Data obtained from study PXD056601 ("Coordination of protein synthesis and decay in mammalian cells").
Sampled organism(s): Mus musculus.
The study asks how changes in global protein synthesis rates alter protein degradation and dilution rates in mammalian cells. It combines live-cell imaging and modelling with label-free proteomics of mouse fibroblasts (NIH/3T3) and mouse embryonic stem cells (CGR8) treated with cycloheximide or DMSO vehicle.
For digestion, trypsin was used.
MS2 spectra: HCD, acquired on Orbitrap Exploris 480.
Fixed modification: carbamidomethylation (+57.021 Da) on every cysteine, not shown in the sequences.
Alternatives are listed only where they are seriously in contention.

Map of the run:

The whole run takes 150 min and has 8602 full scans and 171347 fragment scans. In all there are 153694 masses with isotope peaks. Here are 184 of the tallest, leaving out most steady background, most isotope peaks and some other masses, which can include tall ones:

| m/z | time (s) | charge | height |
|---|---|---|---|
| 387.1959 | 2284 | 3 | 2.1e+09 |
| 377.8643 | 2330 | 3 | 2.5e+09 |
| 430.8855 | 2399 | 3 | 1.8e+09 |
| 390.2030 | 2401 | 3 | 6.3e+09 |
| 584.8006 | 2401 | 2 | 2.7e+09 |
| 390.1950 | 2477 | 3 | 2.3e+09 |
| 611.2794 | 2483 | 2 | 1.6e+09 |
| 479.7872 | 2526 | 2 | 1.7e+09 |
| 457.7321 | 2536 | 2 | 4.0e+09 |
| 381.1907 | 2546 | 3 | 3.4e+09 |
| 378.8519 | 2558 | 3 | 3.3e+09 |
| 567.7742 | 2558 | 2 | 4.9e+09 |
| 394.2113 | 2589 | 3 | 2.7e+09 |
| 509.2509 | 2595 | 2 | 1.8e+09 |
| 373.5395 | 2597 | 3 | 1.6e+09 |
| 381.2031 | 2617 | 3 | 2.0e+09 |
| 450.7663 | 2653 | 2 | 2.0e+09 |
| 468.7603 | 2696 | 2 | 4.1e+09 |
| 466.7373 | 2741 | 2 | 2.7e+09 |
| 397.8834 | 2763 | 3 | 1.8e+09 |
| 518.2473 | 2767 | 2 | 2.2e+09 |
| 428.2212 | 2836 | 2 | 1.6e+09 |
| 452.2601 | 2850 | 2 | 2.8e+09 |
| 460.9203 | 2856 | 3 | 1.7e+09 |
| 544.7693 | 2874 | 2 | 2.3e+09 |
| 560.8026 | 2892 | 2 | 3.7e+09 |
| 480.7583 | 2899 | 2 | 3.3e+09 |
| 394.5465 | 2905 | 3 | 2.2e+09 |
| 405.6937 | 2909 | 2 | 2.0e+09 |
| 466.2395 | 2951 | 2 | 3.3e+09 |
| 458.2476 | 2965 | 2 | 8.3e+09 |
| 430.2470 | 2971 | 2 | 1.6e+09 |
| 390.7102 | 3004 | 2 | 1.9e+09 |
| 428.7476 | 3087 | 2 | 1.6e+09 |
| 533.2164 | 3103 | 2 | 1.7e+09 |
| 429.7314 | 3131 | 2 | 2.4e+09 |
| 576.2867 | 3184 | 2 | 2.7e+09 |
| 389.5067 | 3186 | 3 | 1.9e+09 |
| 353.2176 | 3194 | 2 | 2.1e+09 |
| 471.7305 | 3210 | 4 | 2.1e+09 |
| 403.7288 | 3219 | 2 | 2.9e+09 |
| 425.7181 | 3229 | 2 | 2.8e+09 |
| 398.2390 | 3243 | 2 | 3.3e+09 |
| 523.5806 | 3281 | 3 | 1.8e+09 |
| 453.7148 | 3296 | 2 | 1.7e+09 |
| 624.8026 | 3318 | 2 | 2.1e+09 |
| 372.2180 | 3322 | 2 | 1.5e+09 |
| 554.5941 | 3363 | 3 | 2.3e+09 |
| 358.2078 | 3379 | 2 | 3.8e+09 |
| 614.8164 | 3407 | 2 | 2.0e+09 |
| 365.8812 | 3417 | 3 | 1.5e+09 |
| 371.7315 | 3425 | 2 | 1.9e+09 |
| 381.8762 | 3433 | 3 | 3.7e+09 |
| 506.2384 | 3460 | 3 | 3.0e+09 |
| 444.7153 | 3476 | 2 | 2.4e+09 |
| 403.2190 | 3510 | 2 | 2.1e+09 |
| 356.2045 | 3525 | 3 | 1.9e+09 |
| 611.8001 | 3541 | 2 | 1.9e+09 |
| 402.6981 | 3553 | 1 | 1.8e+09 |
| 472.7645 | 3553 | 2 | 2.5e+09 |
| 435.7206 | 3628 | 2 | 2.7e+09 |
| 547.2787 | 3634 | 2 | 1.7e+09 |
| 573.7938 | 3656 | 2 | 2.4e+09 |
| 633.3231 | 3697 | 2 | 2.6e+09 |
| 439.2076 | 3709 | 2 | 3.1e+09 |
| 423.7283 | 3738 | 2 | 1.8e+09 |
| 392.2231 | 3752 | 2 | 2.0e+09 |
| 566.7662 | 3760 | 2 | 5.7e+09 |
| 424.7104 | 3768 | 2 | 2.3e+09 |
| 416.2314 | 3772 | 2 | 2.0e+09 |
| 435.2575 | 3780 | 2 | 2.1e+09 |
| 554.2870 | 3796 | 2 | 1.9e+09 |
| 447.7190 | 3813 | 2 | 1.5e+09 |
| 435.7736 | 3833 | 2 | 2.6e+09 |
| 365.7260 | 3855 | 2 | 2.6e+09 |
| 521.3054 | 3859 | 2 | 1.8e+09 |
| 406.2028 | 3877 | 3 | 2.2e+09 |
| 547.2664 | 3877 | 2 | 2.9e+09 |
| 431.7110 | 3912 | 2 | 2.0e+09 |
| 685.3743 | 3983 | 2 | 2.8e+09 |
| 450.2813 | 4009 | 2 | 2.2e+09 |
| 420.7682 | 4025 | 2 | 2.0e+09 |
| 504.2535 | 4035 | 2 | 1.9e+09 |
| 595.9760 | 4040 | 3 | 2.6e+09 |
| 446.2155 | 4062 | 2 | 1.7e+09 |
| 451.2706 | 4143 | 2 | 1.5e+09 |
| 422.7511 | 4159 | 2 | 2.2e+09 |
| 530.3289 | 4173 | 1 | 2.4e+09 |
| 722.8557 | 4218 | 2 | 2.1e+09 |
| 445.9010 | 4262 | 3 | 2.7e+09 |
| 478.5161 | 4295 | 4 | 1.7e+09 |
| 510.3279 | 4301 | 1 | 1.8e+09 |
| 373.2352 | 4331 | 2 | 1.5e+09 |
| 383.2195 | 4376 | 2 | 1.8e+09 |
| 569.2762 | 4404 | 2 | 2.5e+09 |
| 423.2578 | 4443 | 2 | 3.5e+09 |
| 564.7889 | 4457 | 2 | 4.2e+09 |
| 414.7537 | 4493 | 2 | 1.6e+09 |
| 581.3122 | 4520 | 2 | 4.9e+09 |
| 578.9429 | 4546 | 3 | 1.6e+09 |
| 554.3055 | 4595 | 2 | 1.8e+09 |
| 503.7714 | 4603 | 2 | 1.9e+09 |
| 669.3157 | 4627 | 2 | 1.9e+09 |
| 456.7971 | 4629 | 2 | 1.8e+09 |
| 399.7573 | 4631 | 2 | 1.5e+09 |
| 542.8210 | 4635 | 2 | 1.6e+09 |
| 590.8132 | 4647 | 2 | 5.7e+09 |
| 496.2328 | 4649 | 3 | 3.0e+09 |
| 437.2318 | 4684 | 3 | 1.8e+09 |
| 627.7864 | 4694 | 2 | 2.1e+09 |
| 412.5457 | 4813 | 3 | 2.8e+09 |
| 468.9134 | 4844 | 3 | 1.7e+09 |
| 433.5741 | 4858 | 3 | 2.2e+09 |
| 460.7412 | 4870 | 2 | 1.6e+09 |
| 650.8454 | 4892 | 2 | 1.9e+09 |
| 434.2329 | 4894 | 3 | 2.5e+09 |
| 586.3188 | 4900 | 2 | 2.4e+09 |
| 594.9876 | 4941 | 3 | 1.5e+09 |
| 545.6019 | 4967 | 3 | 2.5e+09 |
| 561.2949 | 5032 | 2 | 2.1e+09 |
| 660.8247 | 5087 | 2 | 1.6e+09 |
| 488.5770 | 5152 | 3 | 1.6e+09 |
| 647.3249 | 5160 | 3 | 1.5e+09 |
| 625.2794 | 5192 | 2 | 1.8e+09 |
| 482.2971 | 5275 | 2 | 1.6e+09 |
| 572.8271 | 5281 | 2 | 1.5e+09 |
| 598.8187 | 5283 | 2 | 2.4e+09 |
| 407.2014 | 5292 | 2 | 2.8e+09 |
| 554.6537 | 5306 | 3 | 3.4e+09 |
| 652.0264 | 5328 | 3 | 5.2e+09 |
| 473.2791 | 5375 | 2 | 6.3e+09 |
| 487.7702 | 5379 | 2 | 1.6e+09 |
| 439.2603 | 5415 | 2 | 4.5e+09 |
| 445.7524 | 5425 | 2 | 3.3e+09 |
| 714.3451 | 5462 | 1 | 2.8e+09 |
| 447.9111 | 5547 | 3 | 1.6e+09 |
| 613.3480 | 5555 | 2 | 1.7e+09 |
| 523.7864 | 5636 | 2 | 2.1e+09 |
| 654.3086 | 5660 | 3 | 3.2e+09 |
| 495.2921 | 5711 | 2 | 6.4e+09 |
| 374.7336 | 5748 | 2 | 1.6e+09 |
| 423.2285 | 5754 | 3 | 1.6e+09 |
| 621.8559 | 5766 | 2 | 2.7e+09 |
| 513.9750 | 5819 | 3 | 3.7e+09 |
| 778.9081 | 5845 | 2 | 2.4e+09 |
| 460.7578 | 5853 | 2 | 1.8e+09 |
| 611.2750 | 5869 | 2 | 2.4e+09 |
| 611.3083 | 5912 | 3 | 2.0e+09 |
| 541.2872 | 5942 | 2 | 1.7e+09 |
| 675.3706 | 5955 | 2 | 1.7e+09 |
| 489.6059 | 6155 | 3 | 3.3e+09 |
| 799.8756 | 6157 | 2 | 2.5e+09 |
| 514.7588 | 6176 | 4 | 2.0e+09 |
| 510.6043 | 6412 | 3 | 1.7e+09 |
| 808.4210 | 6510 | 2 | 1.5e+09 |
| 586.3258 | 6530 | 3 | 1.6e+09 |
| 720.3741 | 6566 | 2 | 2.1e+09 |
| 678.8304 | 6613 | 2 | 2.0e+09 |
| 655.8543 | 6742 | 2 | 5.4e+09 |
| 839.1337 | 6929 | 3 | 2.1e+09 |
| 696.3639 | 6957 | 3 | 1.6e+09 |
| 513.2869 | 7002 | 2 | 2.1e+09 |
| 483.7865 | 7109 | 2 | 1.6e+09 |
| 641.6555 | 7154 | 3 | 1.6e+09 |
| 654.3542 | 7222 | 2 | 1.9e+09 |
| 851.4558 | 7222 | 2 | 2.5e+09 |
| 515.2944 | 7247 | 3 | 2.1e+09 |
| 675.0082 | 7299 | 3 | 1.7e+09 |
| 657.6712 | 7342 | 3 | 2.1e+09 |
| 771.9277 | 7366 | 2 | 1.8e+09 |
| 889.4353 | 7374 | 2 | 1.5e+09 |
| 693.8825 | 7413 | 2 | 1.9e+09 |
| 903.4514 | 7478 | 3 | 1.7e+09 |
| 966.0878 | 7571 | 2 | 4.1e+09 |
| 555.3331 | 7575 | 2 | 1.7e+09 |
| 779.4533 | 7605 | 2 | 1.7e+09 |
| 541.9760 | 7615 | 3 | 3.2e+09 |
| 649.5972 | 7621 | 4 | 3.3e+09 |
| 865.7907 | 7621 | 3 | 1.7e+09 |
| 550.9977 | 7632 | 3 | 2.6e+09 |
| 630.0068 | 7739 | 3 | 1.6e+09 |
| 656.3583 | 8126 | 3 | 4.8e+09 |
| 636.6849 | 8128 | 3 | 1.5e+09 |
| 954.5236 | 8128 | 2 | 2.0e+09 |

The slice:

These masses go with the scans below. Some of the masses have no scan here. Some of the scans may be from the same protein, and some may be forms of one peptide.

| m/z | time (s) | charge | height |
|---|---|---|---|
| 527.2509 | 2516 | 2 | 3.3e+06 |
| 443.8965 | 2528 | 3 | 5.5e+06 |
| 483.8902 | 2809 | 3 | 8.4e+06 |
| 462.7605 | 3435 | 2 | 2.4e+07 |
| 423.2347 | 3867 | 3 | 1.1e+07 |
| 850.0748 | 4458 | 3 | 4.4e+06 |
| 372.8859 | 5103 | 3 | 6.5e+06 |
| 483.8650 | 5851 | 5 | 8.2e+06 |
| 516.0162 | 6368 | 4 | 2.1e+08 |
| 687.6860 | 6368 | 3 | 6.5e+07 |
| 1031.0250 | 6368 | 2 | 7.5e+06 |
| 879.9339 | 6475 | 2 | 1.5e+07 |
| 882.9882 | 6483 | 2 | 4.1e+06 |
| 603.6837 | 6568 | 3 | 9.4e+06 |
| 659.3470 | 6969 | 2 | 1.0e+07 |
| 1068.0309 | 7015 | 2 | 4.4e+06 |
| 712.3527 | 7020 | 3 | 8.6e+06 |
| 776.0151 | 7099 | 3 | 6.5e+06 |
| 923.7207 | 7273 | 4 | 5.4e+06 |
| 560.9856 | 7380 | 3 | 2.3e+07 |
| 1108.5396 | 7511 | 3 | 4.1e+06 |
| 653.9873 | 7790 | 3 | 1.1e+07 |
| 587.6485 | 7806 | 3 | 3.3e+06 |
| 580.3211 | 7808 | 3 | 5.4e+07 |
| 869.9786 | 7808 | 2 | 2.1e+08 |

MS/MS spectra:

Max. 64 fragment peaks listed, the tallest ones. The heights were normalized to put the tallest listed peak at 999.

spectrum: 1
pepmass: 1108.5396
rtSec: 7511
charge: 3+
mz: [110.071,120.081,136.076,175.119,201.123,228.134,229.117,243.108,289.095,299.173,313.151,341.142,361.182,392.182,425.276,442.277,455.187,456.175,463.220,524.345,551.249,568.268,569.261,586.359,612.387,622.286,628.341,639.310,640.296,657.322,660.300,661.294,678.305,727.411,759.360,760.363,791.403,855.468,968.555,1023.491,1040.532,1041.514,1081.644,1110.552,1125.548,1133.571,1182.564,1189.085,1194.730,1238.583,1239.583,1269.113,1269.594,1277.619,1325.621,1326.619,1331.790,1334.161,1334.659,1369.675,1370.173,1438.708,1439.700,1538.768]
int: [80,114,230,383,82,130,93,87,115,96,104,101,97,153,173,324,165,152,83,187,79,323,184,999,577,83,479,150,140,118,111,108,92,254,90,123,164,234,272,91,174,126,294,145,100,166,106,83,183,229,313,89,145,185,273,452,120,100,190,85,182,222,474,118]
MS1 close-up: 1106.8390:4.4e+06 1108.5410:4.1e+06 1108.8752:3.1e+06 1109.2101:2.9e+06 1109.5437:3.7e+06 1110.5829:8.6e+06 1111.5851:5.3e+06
ID: ETGANLAICQWGFDDEANHLLLQN[+0.9840]GLPAVR 90%
Fragment ions: {"imm. H": 110.071, "imm. F": 120.081, "y1": 175.119, "internal NL": 228.134, "internal GAN": 243.108, "internal ANL": 299.173, "b4-H2O": 341.142, "y4": 442.277, "b5-H2O": 455.187, "b5-NH3": 456.175, "b6-H2O": 568.268, "b6-NH3": 569.261, "y6": 612.387, "b7-H2O": 639.310, "b7-NH3": 640.296, "b7": 657.322, "y7": 727.411, "y8": 855.468, "y9": 968.555, "y19++": 1040.532, "y10": 1081.644, "y20++": 1133.571, "y21-NH3++": 1189.085, "y11": 1194.730, "y22-NH3++": 1269.113, "y22++": 1277.619, "y12": 1331.790, "y23++": 1334.161, "y23++ iso1": 1334.659, "y24++": 1369.675, "y24++ iso1": 1370.173, "y28-NH3++": 1538.768}

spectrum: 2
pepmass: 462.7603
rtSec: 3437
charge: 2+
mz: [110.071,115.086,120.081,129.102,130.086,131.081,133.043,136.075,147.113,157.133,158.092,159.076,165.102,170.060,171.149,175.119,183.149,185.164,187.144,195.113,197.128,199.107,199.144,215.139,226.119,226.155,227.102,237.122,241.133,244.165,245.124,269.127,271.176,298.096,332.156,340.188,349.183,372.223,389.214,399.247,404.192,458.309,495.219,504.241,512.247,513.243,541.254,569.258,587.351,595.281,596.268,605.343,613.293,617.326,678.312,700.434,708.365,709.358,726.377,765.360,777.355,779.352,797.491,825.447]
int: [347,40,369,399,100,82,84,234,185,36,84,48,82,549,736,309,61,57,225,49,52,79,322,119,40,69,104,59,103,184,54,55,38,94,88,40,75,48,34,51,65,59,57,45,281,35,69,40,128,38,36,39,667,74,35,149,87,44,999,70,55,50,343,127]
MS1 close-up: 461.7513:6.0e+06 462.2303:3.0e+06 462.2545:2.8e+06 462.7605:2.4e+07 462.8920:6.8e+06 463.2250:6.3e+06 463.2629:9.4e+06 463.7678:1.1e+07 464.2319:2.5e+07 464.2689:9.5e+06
ID: VVITYSSR 99%
Fragment ions: {"imm. Y": 136.075, "y1-NH3": 158.092, "a2": 171.149, "y1": 175.119, "internal IT-CO": 187.144, "internal IT-H2O": 197.128, "b2": 199.144, "internal IT": 215.139, "y2-NH3": 245.124, "y3-NH3": 332.156, "y3": 349.183, "y4-NH3": 495.219, "y4": 512.247, "y5-H2O": 595.281, "y5-NH3": 596.268, "y5": 613.293, "y6-H2O": 708.365, "y6": 726.377, "y7": 825.447}
Another precursor seems to contribute: FCLDNGAK/2 at m/z 462.71, with y1 147.113, y4 389.214, y5 504.241, y6 617.326, y7 777.355

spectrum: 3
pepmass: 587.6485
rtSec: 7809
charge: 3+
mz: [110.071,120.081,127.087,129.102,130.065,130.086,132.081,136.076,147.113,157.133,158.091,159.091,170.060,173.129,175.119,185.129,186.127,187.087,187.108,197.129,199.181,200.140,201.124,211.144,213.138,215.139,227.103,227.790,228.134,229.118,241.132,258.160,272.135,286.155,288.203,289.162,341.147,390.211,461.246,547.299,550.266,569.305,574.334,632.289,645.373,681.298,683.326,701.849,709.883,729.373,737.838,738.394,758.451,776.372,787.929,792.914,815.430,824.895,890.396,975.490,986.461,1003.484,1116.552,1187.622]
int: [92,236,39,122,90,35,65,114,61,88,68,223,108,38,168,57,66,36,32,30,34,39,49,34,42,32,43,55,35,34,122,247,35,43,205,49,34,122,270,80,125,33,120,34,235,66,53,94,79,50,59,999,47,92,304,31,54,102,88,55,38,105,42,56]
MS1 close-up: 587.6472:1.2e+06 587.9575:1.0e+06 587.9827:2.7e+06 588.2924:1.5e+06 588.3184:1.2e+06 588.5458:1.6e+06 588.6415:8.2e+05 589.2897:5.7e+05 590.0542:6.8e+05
ID: WVGGPEIELIAIATGGR with a sodium ion in place of a proton (+21.982 Da) (unlocalised) 90%
Fragment ions: {"internal IA-CO": 157.133, "y1-NH3": 158.091, "imm. W": 159.091, "y1": 175.119, "internal IA": 185.129, "internal PE": 227.103, "a2": 258.160, "y3-NH3": 272.135, "b2": 286.155, "y3": 289.162, "internal GGPE": 341.147, "y4": 390.211, "y5": 461.246, "y6": 574.334, "y7": 645.373, "y14++": 709.883, "y15++": 738.394, "y8": 758.451, "y16++": 787.929, "b8": 890.396, "a9": 975.490, "b9": 1003.484}

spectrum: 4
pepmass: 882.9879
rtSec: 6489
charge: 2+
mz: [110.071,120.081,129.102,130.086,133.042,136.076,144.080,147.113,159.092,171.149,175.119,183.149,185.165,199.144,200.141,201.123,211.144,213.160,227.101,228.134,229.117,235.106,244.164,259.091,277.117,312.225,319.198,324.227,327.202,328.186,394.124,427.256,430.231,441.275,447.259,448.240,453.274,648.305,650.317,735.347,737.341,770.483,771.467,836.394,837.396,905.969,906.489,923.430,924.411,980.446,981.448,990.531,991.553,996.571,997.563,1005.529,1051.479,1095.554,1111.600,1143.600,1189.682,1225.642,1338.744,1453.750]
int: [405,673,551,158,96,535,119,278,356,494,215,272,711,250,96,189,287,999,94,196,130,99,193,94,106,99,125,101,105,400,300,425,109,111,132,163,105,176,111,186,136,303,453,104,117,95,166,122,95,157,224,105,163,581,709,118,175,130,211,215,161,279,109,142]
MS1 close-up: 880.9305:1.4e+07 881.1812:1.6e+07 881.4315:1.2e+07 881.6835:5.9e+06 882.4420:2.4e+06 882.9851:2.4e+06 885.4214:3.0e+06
ID: VLVDINNPEPLIQ[+0.9840]TAK 80%; VLVDINN[+0.9840]PEPLIQTAK 15%
The site of the modification is ambiguous.
Fragment ions for the leading candidate: {"y1-H2O": 129.102, "y1-NH3": 130.086, "y1": 147.113, "a2": 185.165, "y2-H2O": 200.141, "y2-NH3": 201.123, "b2": 213.160, "b3": 312.225, "y3": 319.198, "internal PLI": 324.227, "internal LVD": 328.186, "b4": 427.256, "y4-H2O": 430.231, "y4": 448.240, "internal EPLI": 453.274, "y7": 771.467, "y9": 997.563, "y10": 1111.600, "y11": 1225.642, "y13": 1453.750}

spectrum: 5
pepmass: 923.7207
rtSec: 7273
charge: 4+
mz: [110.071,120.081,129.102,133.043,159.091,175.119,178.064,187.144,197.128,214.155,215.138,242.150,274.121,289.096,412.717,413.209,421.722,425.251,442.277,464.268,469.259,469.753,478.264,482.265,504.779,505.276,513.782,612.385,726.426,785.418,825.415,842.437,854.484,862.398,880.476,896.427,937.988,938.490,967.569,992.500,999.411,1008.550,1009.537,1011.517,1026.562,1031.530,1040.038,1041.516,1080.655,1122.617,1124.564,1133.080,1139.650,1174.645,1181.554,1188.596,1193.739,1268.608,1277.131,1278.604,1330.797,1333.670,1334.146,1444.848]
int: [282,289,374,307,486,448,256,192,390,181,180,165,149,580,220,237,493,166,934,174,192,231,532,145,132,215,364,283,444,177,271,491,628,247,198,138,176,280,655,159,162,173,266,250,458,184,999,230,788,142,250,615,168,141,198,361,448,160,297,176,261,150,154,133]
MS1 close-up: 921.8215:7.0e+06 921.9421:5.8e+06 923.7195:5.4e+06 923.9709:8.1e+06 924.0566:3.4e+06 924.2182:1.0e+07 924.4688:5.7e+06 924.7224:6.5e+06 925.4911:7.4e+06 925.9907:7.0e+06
Compared with scan 1, the neutral mass is about 368.26 Da heavier. The peaks in common include scan 1's y1, y4 and y6.
ID: QIKETGANLAICQWGFDDEANHLLLQNGLPAVR 99%
Fragment ions: {"imm. H": 110.071, "imm. F": 120.081, "imm. C(cam)": 133.043, "imm. W": 159.091, "y1": 175.119, "a2": 214.155, "b2": 242.150, "internal IC": 274.121, "internal CQ": 289.096, "b8-H2O++": 412.717, "b8-NH3++": 413.209, "b8++": 421.722, "y4-NH3": 425.251, "y4": 442.277, "b9-H2O++": 469.259, "b9-NH3++": 469.753, "b9++": 478.264, "b4-NH3": 482.265, "b10-H2O++": 504.779, "b10-NH3++": 505.276, "b10++": 513.782, "y6": 612.385, "y7": 726.426, "b8-NH3": 825.415, "b8": 842.437, "y8": 854.484, "y16++": 880.476, "y17++": 937.988, "b9-NH3": 938.490, "y9": 967.569, "b10-H2O": 1008.550, "b10-NH3": 1009.537, "y18++": 1011.517, "b10": 1026.562, "y28+++": 1031.530, "y19++": 1040.038, "y10": 1080.655, "b11-NH3": 1122.617, "y20-NH3++": 1124.564, "y20++": 1133.080, "b11": 1139.650, "b21++": 1181.554, "y32+++": 1188.596, "y11": 1193.739, "y22-NH3++": 1268.608, "y22++": 1277.131, "y12": 1330.797, "y23++": 1333.670, "y13": 1444.848}

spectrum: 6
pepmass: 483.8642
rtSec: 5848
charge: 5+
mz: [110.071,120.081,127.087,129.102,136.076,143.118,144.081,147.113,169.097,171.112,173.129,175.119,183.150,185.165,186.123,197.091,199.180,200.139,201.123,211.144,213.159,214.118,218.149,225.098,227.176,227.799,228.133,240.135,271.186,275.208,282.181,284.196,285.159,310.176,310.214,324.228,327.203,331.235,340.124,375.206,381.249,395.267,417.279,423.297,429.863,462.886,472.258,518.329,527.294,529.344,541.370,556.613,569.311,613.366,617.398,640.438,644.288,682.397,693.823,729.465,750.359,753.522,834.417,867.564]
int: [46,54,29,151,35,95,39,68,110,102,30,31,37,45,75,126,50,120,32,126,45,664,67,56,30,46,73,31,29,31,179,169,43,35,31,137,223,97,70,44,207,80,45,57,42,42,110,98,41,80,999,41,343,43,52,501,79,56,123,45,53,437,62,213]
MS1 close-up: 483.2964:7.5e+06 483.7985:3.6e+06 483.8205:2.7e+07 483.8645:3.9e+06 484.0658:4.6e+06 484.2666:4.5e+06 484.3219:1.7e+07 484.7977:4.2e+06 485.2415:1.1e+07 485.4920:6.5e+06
ID: SHDPEEAIRHDVIVSIVTAAKK 90%
Fragment ions: {"imm. H": 110.071, "y1-H2O": 129.102, "y1": 147.113, "b2": 225.098, "y2": 275.208, "b3": 340.124, "y4": 417.279, "b11+++": 429.863, "b12+++": 462.886, "y5": 518.329, "y6": 617.398, "b11++": 644.288, "y13-NH3++": 682.397, "b12++": 693.823, "b13++": 750.359, "b15-H2O++": 834.417}
Another precursor seems to contribute: GLLLPPPMK/2 at m/z 483.30, with b2 171.112, b3 284.196, y3 375.206, y4 472.258, y5 569.311

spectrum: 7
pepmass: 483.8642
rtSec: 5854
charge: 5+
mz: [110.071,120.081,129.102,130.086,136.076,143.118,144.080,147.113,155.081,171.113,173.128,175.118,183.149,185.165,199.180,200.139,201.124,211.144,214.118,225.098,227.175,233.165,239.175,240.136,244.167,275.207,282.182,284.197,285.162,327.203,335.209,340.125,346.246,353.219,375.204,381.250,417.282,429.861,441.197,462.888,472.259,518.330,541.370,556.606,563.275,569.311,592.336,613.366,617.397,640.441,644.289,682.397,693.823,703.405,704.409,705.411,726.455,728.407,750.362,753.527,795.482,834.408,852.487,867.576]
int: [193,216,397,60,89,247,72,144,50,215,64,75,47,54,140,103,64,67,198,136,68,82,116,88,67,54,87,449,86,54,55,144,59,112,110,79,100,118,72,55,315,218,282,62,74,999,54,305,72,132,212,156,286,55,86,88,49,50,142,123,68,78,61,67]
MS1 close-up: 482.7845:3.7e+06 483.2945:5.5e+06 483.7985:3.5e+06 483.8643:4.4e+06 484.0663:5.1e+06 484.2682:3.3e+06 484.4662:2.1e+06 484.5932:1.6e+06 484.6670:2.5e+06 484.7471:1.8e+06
The same precursor as scan 6 and at about the same time. Recurring here: scan 6's b12++, b12+++, b13++, y1, y2, y4, y5 and y6.
ID: SHDPEEAIRHDVIVSIVTAAKK 99%
Fragment ions: {"imm. H": 110.071, "y1-H2O": 129.102, "y1-NH3": 130.086, "y1": 147.113, "b2": 225.098, "y7+++": 244.167, "y2": 275.207, "b3": 340.125, "y3": 346.246, "y4": 417.282, "b11+++": 429.861, "b12+++": 462.888, "y5": 518.330, "y6": 617.397, "b11++": 644.289, "y13-NH3++": 682.397, "b12++": 693.823, "b13++": 750.362, "b15-H2O++": 834.408}
Another precursor seems to contribute: GLLLPPPMK/2 at m/z 483.30, with b2 171.113, b3 284.197, y3 375.204, y4 472.259, y5 569.311, y7 795.482

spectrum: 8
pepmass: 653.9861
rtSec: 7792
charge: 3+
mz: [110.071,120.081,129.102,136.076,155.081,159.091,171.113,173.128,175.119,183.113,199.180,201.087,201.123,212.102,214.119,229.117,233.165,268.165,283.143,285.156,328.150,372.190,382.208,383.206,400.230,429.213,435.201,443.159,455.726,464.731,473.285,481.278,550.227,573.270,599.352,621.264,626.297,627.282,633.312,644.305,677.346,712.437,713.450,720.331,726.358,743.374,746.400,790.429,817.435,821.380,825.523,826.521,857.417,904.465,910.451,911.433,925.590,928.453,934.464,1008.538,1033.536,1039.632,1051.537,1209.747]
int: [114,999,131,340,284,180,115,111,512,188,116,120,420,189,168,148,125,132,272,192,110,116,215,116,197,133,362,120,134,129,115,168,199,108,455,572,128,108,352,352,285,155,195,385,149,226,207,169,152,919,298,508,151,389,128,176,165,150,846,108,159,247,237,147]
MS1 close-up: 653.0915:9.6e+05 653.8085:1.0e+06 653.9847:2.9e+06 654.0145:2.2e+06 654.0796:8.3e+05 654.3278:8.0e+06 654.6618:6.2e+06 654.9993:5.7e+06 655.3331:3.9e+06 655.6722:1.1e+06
ID: [-17.0265]-QM[+15.9949]AEIAVNAVLTVADMER 90%
Fragment ions: {"y1": 175.119, "internal AVN": 285.156, "y3": 435.201, "y4": 550.227, "y5": 621.264, "y6": 720.331, "y7": 821.380, "y8": 934.464, "y9": 1033.536}

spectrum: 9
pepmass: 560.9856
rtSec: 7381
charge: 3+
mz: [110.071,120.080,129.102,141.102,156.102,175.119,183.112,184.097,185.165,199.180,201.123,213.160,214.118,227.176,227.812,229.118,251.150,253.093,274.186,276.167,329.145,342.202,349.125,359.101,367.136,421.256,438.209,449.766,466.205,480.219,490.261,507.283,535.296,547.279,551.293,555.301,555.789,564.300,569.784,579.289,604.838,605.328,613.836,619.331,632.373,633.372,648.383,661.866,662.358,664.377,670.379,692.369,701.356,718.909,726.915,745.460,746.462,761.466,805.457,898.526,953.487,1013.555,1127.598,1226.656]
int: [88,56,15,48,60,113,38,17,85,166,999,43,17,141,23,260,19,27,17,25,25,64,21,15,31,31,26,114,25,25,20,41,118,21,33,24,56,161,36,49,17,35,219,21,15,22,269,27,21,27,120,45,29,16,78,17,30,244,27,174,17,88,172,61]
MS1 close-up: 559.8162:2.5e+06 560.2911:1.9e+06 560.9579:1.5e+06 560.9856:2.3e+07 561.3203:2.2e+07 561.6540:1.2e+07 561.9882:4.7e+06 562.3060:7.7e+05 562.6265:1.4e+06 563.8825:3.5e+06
ID: DILLVNDHLLNFVR 99%
Fragment ions: {"imm. H": 110.071, "imm. F": 120.080, "y1": 175.119, "internal LV-CO": 185.165, "internal IL-CO": 199.180, "a2": 201.123, "internal LV": 213.160, "internal VN": 214.118, "internal IL": 227.176, "b2": 229.118, "internal HL": 251.150, "internal DH": 253.093, "y2": 274.186, "internal VND": 329.145, "b3": 342.202, "internal NDH": 367.136, "y3": 421.256, "y7++": 449.766, "internal VNDH": 466.205, "internal NDHL": 480.219, "y8++": 507.283, "y4": 535.296, "y9-NH3++": 555.789, "y9++": 564.300, "y10-H2O++": 604.838, "y10-NH3++": 605.328, "y10++": 613.836, "y5": 648.383, "y11-NH3++": 661.866, "y11++": 670.379, "y12++": 726.915, "y6": 761.466, "y7": 898.526, "y8": 1013.555, "y9": 1127.598, "y10": 1226.656}

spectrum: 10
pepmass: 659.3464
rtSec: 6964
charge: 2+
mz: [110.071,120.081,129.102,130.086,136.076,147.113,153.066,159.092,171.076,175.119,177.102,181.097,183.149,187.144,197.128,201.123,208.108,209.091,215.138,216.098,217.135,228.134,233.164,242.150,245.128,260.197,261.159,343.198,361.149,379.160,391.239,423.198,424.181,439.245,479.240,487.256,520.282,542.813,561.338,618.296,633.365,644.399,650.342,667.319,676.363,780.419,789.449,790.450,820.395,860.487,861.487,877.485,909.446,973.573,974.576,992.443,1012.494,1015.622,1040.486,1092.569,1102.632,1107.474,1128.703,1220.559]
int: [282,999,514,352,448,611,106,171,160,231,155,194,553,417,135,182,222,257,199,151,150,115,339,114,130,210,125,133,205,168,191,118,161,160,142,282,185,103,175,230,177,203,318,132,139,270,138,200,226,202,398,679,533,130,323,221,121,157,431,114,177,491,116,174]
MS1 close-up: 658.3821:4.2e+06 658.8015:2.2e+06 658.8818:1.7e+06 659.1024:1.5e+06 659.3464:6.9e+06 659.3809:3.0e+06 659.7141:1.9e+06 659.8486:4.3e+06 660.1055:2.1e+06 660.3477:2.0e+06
ID: QPTNPFLEMIK 99%
Fragment ions: {"imm. F": 120.081, "y1-H2O": 129.102, "y1-NH3": 130.086, "y1": 147.113, "b2-H2O": 208.108, "b2-NH3": 209.091, "internal TN": 216.098, "internal PF-CO": 217.135, "internal FL-CO": 233.164, "internal PF": 245.128, "y2": 260.197, "internal FL": 261.159, "y3": 391.239, "b4-H2O": 423.198, "b4-NH3": 424.181, "y7++": 439.245, "y8-H2O++": 487.256, "y4": 520.282, "internal PFLEM": 618.296, "y5": 633.365, "precursor-H2O++": 650.342, "b6-H2O": 667.319, "y6": 780.419, "y7": 877.485, "b8-H2O": 909.446, "b9-H2O": 1040.486, "y9": 1092.569}
Another precursor seems to contribute: TLQLALDLVSSR/2 at m/z 658.38, with y1 175.119, b2 215.138, b3 343.198, y5 561.338, y6 676.363, y7 789.449, y8 860.487, y9 973.573

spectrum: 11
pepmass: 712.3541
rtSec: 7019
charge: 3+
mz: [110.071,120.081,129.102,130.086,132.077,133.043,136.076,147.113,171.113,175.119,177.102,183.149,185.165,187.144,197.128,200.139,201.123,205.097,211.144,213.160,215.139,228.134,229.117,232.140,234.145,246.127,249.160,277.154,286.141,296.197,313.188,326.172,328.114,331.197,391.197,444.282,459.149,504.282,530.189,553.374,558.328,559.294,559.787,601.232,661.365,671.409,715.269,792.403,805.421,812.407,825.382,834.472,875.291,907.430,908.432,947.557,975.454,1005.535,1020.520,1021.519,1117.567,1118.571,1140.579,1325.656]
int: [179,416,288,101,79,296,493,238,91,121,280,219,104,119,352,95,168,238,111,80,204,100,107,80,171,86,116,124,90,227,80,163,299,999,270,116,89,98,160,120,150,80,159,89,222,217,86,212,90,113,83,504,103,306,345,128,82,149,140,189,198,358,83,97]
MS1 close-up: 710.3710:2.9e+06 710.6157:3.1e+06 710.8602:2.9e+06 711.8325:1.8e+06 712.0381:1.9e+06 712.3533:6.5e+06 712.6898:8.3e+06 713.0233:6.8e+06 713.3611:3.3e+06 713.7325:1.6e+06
ID: LTVPDDMAANCIYLNIPSK 99%
Fragment ions: {"y1-H2O": 129.102, "y1-NH3": 130.086, "imm. C(cam)": 133.043, "imm. Y": 136.076, "y1": 147.113, "a2": 187.144, "b2-H2O": 197.128, "b2": 215.139, "y2": 234.145, "b3-H2O": 296.197, "y3-H2O": 313.188, "internal PDD": 328.114, "y3": 331.197, "internal YLN": 391.197, "y4": 444.282, "internal IYLN": 504.282, "internal PDDMA": 530.189, "y5": 558.328, "internal PDDMAA": 601.232, "y6": 671.409, "b8-H2O": 825.382, "y7": 834.472, "y8": 947.557}

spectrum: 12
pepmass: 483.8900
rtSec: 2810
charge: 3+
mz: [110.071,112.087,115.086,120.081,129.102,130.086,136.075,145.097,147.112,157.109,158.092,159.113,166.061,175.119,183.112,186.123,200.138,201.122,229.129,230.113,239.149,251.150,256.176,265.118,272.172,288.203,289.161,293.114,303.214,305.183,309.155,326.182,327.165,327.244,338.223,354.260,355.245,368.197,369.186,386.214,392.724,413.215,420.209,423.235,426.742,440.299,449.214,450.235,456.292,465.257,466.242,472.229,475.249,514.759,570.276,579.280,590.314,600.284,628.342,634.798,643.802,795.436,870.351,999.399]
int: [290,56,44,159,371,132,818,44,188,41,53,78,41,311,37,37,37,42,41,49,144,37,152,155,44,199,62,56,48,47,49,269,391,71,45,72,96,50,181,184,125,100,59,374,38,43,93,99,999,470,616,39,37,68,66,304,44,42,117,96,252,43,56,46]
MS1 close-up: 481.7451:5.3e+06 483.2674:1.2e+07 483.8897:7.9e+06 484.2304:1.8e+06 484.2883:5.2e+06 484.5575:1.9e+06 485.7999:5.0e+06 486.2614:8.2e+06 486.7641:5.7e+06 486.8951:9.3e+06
ID: YEEEDRPNEIR 99%
Fragment ions: {"imm. R-NH3": 112.087, "imm. Y": 136.075, "y1-H2O": 157.109, "y1-NH3": 158.092, "y1": 175.119, "a2": 265.118, "y2": 288.203, "b2": 293.114, "internal DRP": 369.186, "y6++": 392.724, "y7++": 450.235, "y8++": 514.759, "y9-H2O++": 570.276, "y9++": 579.280, "y5": 628.342, "y10-H2O++": 634.798, "y10++": 643.802}

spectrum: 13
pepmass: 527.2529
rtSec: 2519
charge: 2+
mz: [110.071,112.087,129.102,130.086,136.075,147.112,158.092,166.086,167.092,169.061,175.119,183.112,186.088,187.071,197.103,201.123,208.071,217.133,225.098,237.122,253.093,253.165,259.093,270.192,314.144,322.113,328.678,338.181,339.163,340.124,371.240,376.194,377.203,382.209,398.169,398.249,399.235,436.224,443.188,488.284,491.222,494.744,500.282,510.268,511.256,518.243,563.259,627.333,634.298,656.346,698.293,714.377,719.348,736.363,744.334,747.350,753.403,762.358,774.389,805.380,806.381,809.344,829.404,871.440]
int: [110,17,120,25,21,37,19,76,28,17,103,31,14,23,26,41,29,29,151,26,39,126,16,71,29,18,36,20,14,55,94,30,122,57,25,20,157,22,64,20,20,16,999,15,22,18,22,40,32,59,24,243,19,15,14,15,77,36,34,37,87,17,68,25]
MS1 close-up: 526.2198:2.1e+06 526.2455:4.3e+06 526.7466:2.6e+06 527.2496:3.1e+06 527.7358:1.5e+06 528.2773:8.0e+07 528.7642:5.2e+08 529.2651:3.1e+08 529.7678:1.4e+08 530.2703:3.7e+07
ID: SHDPEEAIR 99%
Fragment ions: {"imm. H": 110.071, "imm. R-NH3": 112.087, "y1-NH3": 158.092, "y1": 175.119, "a2": 197.103, "b2": 225.098, "y2-H2O": 270.192, "b3-H2O": 322.113, "b3": 340.124, "y4": 488.284, "precursor-H2O++": 518.243, "y6": 714.377, "y7": 829.404}

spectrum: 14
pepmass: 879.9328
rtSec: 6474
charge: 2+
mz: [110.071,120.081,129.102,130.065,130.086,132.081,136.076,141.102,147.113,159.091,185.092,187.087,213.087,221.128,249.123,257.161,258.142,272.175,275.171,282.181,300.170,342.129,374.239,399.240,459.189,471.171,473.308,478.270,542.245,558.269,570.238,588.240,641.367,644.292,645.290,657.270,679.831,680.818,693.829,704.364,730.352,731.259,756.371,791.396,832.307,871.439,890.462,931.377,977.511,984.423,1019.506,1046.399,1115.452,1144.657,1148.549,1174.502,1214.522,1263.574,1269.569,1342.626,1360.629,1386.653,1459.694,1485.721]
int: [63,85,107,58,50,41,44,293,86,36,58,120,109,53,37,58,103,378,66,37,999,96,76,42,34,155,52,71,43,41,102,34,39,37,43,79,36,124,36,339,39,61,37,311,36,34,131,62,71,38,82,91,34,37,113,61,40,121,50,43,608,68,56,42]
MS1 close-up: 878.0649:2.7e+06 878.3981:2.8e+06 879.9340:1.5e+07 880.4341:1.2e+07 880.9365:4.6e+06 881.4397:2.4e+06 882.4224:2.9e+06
ID: LWVPDEEVSPETMVK 99%
Fragment ions: {"y1-H2O": 129.102, "y1-NH3": 130.086, "y1": 147.113, "imm. W": 159.091, "internal SP": 185.092, "internal PD": 213.087, "a2": 272.175, "b2": 300.170, "internal PDE": 342.129, "b3": 399.240, "internal PETM": 459.189, "internal PDEE": 471.171, "y4": 478.270, "internal PDEEV": 570.238, "internal PDEEVS": 657.270, "y12++": 680.818, "y6": 704.364, "y13++": 730.352, "y7": 791.396, "y8": 890.462, "y9": 1019.506, "y10": 1148.549, "y11": 1263.574, "y12-H2O": 1342.626, "y12": 1360.629, "y13": 1459.694}

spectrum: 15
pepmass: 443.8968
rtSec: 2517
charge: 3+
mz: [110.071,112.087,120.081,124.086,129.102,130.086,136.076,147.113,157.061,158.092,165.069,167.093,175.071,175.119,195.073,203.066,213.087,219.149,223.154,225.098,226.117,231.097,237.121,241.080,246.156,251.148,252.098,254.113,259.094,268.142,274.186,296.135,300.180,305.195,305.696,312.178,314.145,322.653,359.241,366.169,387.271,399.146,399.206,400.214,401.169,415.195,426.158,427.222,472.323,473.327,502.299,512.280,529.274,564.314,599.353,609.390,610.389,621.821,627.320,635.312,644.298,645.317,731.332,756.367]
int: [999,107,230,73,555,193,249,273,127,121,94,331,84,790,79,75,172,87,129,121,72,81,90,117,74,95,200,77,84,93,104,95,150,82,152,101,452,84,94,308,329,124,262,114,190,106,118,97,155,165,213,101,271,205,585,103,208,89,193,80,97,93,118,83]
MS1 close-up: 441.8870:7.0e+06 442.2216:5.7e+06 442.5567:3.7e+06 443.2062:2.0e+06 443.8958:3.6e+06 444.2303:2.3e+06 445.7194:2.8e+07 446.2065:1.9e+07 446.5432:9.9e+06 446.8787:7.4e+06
ID: SDKREDPDLVR 99%
Fragment ions: {"imm. R-NH3": 112.087, "y1-NH3": 158.092, "a2": 175.071, "y1": 175.119, "b2": 203.066, "y2": 274.186, "y5++": 300.180, "b6++": 366.169, "y3": 387.271, "y4": 502.299, "internal DKRE": 529.274, "y9++": 564.314, "y5": 599.353, "y10++": 621.821, "b6": 731.332}

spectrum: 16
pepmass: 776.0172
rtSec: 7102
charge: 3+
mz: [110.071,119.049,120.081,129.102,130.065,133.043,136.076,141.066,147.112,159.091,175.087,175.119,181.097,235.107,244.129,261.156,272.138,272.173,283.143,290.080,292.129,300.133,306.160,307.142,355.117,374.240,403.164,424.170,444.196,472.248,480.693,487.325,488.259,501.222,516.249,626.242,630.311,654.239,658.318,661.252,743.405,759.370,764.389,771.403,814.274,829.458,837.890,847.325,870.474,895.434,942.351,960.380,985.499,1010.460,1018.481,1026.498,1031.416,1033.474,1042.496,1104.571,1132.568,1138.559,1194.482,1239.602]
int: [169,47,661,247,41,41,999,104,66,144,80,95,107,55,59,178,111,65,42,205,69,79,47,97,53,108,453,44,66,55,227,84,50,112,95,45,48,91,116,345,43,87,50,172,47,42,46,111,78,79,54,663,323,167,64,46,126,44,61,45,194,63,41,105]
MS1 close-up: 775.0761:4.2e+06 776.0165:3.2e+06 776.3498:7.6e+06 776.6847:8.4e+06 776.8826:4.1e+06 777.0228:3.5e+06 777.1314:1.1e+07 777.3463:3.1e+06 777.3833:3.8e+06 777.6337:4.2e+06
ID: KDDIWLVDFYAP[+15.9949]WCGHCK 90%
Fragment ions: {"imm. H": 110.071, "imm. F": 120.081, "y1-H2O": 129.102, "imm. C(cam)": 133.043, "imm. Y": 136.076, "y1": 147.112, "imm. W": 159.091, "internal YA": 235.107, "b2": 244.129, "internal P[+15.9949]W-CO": 272.138, "internal P[+15.9949]W": 300.133, "y2": 307.142, "internal CGH": 355.117, "y6++": 424.170, "y7++": 480.693, "y4": 501.222, "internal P[+15.9949]WCGH": 654.239, "b5": 658.318, "y5": 661.252, "a6": 743.405, "b6": 771.403, "internal P[+15.9949]WCGHC": 814.274, "y6": 847.325, "b7": 870.474, "y7": 960.380, "b8": 985.499, "b16++": 1010.460, "y8": 1031.416, "a9": 1104.571, "b9": 1132.568, "y9": 1194.482}

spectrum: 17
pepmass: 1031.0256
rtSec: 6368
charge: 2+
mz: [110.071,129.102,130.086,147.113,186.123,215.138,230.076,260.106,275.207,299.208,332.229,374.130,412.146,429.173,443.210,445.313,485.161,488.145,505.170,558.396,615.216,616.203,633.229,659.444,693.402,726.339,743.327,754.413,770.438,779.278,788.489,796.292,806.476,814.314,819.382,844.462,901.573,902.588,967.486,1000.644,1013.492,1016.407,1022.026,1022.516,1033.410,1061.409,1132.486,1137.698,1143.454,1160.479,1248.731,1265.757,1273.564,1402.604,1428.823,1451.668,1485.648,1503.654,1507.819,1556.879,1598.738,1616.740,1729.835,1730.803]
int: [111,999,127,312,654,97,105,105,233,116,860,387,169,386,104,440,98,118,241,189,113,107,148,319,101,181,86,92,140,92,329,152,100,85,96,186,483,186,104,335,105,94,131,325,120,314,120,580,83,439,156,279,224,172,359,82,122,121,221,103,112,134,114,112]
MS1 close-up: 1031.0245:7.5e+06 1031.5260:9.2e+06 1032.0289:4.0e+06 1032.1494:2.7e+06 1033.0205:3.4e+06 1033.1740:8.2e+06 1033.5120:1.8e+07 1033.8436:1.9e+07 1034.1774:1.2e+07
ID: GSNDMQYQHVIETLIGKK 99%
Fragment ions: {"imm. H": 110.071, "y1-H2O": 129.102, "y1-NH3": 130.086, "y1": 147.113, "internal GK": 186.123, "internal TL": 215.138, "internal ND": 230.076, "internal MQ": 260.106, "y2": 275.207, "internal IGK": 299.208, "y3": 332.229, "b4": 374.130, "y4": 445.313, "b5-NH3": 488.145, "b5": 505.170, "y5": 558.396, "b6-H2O": 615.216, "b6-NH3": 616.203, "b6": 633.229, "y6": 659.444, "b13-H2O++": 743.327, "y7": 788.489, "b7": 796.292, "y14++": 844.462, "y8": 901.573, "y9": 1000.644, "precursor-H2O++": 1022.026, "precursor-NH3++": 1022.516, "a9": 1033.410, "b9": 1061.409, "a10": 1132.486, "y10": 1137.698, "b10-NH3": 1143.454, "b10": 1160.479, "y11-NH3": 1248.731, "y11": 1265.757, "b11": 1273.564, "b12": 1402.604, "y12": 1428.823, "b13-H2O": 1485.648, "b13": 1503.654, "y13": 1556.879, "b14-H2O": 1598.738, "b14": 1616.740, "b15": 1729.835}

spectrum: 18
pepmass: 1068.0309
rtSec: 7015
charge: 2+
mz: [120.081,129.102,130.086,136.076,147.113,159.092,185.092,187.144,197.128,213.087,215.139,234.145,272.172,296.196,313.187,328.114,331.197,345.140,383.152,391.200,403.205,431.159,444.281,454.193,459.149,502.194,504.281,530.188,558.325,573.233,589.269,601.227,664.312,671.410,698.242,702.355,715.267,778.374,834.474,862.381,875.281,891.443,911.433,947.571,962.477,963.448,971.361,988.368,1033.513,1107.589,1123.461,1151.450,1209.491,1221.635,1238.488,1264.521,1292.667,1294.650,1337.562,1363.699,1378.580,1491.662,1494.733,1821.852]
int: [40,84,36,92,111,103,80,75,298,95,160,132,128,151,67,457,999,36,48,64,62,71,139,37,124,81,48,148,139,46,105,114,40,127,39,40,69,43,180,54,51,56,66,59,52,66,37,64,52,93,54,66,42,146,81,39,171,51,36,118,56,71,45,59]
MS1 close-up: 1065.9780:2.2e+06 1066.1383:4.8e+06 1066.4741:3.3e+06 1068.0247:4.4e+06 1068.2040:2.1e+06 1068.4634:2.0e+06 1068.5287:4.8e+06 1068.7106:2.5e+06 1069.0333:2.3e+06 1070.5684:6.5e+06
Same neutral mass as scan 11, at another charge and at about the same time. Shared peaks include scan 11's b2, y1, y2, y3, y4, y5, y6 and y7.
ID: LTVPDDMAANCIYLNIPSK 99%
Fragment ions: {"y1-H2O": 129.102, "y1-NH3": 130.086, "imm. Y": 136.076, "y1": 147.113, "internal PS": 185.092, "a2": 187.144, "b2-H2O": 197.128, "internal PD": 213.087, "b2": 215.139, "y2": 234.145, "b3-H2O": 296.196, "y3-H2O": 313.187, "internal PDD": 328.114, "y3": 331.197, "internal YLN": 391.200, "y4": 444.281, "internal IYLN": 504.281, "internal PDDMA": 530.188, "y5": 558.325, "internal PDDMAA": 601.227, "y6": 671.410, "y7": 834.474, "y16++": 911.433, "y9": 1107.589, "y10": 1221.635, "y11": 1292.667, "y12": 1363.699, "y13": 1494.733, "y16": 1821.852}

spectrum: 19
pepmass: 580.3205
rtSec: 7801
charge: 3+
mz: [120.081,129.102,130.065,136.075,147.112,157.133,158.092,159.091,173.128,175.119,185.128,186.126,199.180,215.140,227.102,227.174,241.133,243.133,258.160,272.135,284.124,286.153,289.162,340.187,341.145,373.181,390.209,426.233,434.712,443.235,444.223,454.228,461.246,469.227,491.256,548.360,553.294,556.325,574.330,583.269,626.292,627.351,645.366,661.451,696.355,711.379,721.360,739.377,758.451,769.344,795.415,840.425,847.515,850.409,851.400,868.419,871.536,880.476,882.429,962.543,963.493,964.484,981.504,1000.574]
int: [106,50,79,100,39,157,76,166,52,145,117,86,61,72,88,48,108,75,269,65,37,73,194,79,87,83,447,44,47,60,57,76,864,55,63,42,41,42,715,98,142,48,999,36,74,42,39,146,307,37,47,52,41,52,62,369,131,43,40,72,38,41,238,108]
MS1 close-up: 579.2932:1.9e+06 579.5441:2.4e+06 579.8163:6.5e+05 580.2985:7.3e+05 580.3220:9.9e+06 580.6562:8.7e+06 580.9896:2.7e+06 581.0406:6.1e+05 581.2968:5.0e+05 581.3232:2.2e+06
Relative to scan 3, the neutral mass is about 21.98 Da lighter. The peaks in common include scan 3's b2, y1, y3, y4, y5, y6, y7 and y8. Shifted by that mass: scan 3's b8 to 868.419, b9 to 981.504.
ID: WVGGPEIELIAIATGGR 99%
Fragment ions: {"internal IA-CO": 157.133, "y1-NH3": 158.092, "imm. W": 159.091, "y1": 175.119, "internal IA": 185.128, "internal LI-CO": 199.180, "internal EI-CO": 215.140, "internal PE": 227.102, "internal LI": 227.174, "internal EI": 243.133, "a2": 258.160, "y3-NH3": 272.135, "internal GPE": 284.124, "b2": 286.153, "y3": 289.162, "internal PEI": 340.187, "internal GGPE": 341.145, "y4-NH3": 373.181, "y4": 390.209, "y5-H2O": 443.235, "y5-NH3": 444.223, "y5": 461.246, "internal PEIE": 469.227, "y6-H2O": 556.325, "y6": 574.330, "b6": 626.292, "y7-H2O": 627.351, "y7": 645.366, "a7": 711.379, "b7-H2O": 721.360, "b7": 739.377, "y8": 758.451, "a8": 840.425, "b8-H2O": 850.409, "b8": 868.419, "y9": 871.536, "b9-H2O": 963.493, "b9": 981.504, "y10": 1000.574}

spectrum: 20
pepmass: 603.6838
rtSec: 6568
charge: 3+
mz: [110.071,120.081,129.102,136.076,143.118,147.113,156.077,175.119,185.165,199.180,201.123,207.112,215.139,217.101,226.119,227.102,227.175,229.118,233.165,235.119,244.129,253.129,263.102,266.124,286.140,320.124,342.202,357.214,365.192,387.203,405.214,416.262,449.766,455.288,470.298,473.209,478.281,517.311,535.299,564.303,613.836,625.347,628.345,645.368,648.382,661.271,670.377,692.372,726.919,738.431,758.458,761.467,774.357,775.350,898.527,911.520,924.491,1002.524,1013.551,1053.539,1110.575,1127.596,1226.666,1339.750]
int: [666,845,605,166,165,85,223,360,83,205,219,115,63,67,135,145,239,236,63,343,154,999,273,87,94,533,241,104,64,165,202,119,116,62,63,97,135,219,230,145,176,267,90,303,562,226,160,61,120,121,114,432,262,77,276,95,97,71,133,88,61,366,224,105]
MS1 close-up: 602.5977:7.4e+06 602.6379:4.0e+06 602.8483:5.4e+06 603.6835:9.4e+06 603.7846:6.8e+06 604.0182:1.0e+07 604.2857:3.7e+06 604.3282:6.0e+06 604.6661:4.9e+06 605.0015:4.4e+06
Compared with scan 9, the neutral mass is about 128.09 Da heavier. Recurring here: that scan's y7++, y8, y9, y9++, y10, y10++, y11++ and y12++. Moved by the same mass: scan 9's b2 to 357.214 (b3 here), b3 to 470.298 (b4 here).
ID: KDILLVNDHLLNFVR 99%
Fragment ions: {"imm. H": 110.071, "imm. F": 120.081, "y1": 175.119, "internal IL-CO": 199.180, "internal DI-CO": 201.123, "b2-H2O": 226.119, "b2-NH3": 227.102, "internal IL": 227.175, "internal DI": 229.118, "b2": 244.129, "internal DIL": 342.202, "b3": 357.214, "y7++": 449.766, "internal DILL": 455.288, "b4": 470.298, "y4": 535.299, "y9++": 564.303, "y10++": 613.836, "y5": 648.382, "y11++": 670.377, "y12++": 726.919, "y6": 761.467, "y7": 898.527, "b8": 911.520, "y8": 1013.551, "y9-NH3": 1110.575, "y9": 1127.596, "y10": 1226.666, "y11": 1339.750}
Another precursor seems to contribute: HQVLFIADEIQTGLAR/3 at m/z 604.33, with b2 266.124, b3 365.192, y4 416.262, b4 478.281, y5 517.311, b5 625.347, y6 645.368, b6 738.431, b8 924.491, y9 1002.524, b9 1053.539

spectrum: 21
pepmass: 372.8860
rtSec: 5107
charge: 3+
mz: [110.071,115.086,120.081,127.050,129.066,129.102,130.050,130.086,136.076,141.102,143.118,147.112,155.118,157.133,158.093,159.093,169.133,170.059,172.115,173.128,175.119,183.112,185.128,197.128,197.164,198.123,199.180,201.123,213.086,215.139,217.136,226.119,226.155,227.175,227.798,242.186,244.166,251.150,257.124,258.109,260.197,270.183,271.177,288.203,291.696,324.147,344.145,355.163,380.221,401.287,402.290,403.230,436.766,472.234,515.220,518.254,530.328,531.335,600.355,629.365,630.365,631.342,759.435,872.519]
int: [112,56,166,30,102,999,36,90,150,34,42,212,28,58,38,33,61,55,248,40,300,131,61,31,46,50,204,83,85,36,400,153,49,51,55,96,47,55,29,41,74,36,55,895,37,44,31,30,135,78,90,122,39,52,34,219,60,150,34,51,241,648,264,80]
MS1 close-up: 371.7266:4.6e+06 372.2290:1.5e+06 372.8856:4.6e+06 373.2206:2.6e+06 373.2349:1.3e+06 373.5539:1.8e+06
ID: MILKIDDIR 99%
Fragment ions: {"y1-NH3": 158.093, "y1": 175.119, "a2": 217.136, "y2-NH3": 271.177, "y2": 288.203, "internal IDD": 344.145, "y6++": 380.221, "y3": 403.230, "y7++": 436.766, "y4": 518.254, "y5": 631.342, "y6": 759.435, "y7": 872.519}

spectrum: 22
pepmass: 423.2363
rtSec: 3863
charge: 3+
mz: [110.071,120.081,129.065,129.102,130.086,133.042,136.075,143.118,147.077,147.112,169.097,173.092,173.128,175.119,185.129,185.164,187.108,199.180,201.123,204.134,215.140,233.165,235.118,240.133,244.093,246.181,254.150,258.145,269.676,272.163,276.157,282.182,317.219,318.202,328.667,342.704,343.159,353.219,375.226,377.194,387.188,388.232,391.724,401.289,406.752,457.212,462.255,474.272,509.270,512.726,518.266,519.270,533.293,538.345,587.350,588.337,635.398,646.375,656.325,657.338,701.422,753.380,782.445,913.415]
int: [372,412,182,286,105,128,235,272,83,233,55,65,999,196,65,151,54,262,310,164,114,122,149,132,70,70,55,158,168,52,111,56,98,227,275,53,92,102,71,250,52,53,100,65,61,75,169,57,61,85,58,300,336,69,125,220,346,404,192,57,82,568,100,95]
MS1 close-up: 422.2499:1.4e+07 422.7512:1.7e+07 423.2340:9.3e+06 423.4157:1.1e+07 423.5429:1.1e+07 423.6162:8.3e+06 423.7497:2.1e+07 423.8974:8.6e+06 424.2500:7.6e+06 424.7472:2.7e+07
ID: GLSLDPPKEPSK 90%
Fragment ions: {"y1-H2O": 129.102, "y1-NH3": 130.086, "a2": 143.118, "y1": 147.112, "b3-H2O": 240.133, "b3": 258.145, "b4-H2O": 353.219, "y7++": 391.724, "b10-NH3++": 509.270, "y5": 588.337, "y7": 782.445}
Another precursor seems to contribute: LLECPHMNVR/3 at m/z 423.54, with y1 175.119, y3 388.232, y4 519.270, y6 753.380, y7 913.415

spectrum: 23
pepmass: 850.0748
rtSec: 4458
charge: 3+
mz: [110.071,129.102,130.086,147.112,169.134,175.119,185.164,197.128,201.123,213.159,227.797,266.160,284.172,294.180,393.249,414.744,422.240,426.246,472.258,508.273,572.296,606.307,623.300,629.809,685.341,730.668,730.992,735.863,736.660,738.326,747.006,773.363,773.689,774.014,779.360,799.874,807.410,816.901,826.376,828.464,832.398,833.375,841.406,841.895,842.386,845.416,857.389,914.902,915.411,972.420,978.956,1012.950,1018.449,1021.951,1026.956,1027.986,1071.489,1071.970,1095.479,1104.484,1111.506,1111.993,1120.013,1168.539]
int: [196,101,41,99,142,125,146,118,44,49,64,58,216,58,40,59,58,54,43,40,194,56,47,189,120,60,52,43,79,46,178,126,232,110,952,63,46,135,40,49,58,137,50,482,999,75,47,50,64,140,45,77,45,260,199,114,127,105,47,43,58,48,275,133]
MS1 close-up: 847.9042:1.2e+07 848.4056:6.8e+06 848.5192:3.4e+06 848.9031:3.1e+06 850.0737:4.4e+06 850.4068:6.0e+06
ID: LVPPVVDDDEEEERQIGNTEHK 99%
Fragment ions: {"imm. H": 110.071, "y1-H2O": 129.102, "y1-NH3": 130.086, "y1": 147.112, "a2": 185.164, "b2": 213.159, "y2-H2O": 266.160, "y2": 284.172, "internal VPP": 294.180, "internal VPPV": 393.249, "y10++": 606.307, "internal PPVVDD": 623.300, "y19+++": 747.006, "y20+++": 779.360, "y13++": 799.874, "y14++": 857.389, "y15++": 914.902, "y15++ iso1": 915.411, "y16++": 972.420, "y17-H2O++": 1012.950, "y17++": 1021.951, "y18++": 1071.489, "y19-NH3++": 1111.506, "y19++": 1120.013, "y20++": 1168.539}

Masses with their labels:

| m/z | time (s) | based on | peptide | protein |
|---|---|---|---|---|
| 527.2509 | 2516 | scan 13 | SHDPEEAIR | Pds5b (or a close relative) |
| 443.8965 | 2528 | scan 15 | SDKREDPDLVR | a variant or close relative of Pds5b |
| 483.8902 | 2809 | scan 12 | YEEEDRPNEIR | Clmp |
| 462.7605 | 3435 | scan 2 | VVITYSSR | Clmp |
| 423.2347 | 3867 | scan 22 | GLSLDPPKEPSK | Mvb12a |
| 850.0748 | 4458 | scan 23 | LVPPVVDDDEEEERQIGNTEHK | Pds5b |
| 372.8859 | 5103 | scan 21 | MILKIDDIR | Cct5 |
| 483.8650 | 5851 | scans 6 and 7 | SHDPEEAIRHDVIVSIVTAAKK | Pds5b |
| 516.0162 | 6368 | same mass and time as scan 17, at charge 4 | GSNDMQYQHVIETLIGKK | Cct5 |
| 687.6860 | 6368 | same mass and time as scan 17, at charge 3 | GSNDMQYQHVIETLIGKK | Cct5 |
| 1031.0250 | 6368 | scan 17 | GSNDMQYQHVIETLIGKK | Cct5 |
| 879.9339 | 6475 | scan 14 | LWVPDEEVSPETMVK | Pds5b |
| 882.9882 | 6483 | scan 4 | VLVDINNPEPLIQ[+0.9840]TAK (site uncertain) | Cct5 |
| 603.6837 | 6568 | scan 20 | KDILLVNDHLLNFVR | Pds5b |
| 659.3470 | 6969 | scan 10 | QPTNPFLEMIK | Pds5b |
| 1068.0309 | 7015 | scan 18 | LTVPDDMAANCIYLNIPSK | Ddah1 |
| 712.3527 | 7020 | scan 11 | LTVPDDMAANCIYLNIPSK | Ddah1 |
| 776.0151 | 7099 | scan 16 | KDDIWLVDFYAP[+15.9949]WCGHCK | Tmx3 |
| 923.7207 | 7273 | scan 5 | QIKETGANLAICQWGFDDEANHLLLQNGLPAVR | Cct5 |
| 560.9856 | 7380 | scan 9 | DILLVNDHLLNFVR | Pds5b |
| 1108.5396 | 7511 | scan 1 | ETGANLAICQWGFDDEANHLLLQN[+0.9840]GLPAVR | Cct5 |
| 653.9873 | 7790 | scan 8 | [-17.0265]-QM[+15.9949]AEIAVNAVLTVADMER | Cct5 |
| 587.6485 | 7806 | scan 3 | WVGGPEIELIAIATGGR + a sodium ion in place of a proton (+21.982 Da) (site open) | Cct5 |
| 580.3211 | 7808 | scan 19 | WVGGPEIELIAIATGGR | Cct5 |
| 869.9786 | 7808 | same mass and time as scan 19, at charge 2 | WVGGPEIELIAIATGGR | Cct5 |

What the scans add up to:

- Scans 1, 3, 4, 5, 8, 17, 19 and 21: 7 peptides of T-complex protein 1 subunit epsilon (Cct5, P80316). These scans cover residues 155-170, 184-201, 291-340, 497-514 and 526-534 of its 541 residues.
- Scans 2 and 12: 2 peptides of CXADR-like membrane protein (Clmp, Q8R373). These scans cover residues 61-68 and 263-273 of its 373 residues.
- Scans 6, 7, 9, 10, 13, 14, 15, 20 and 23: 8 peptides of Sister chromatid cohesion protein PDS5 homolog B (Pds5b, Q4VA53) or of its close relatives.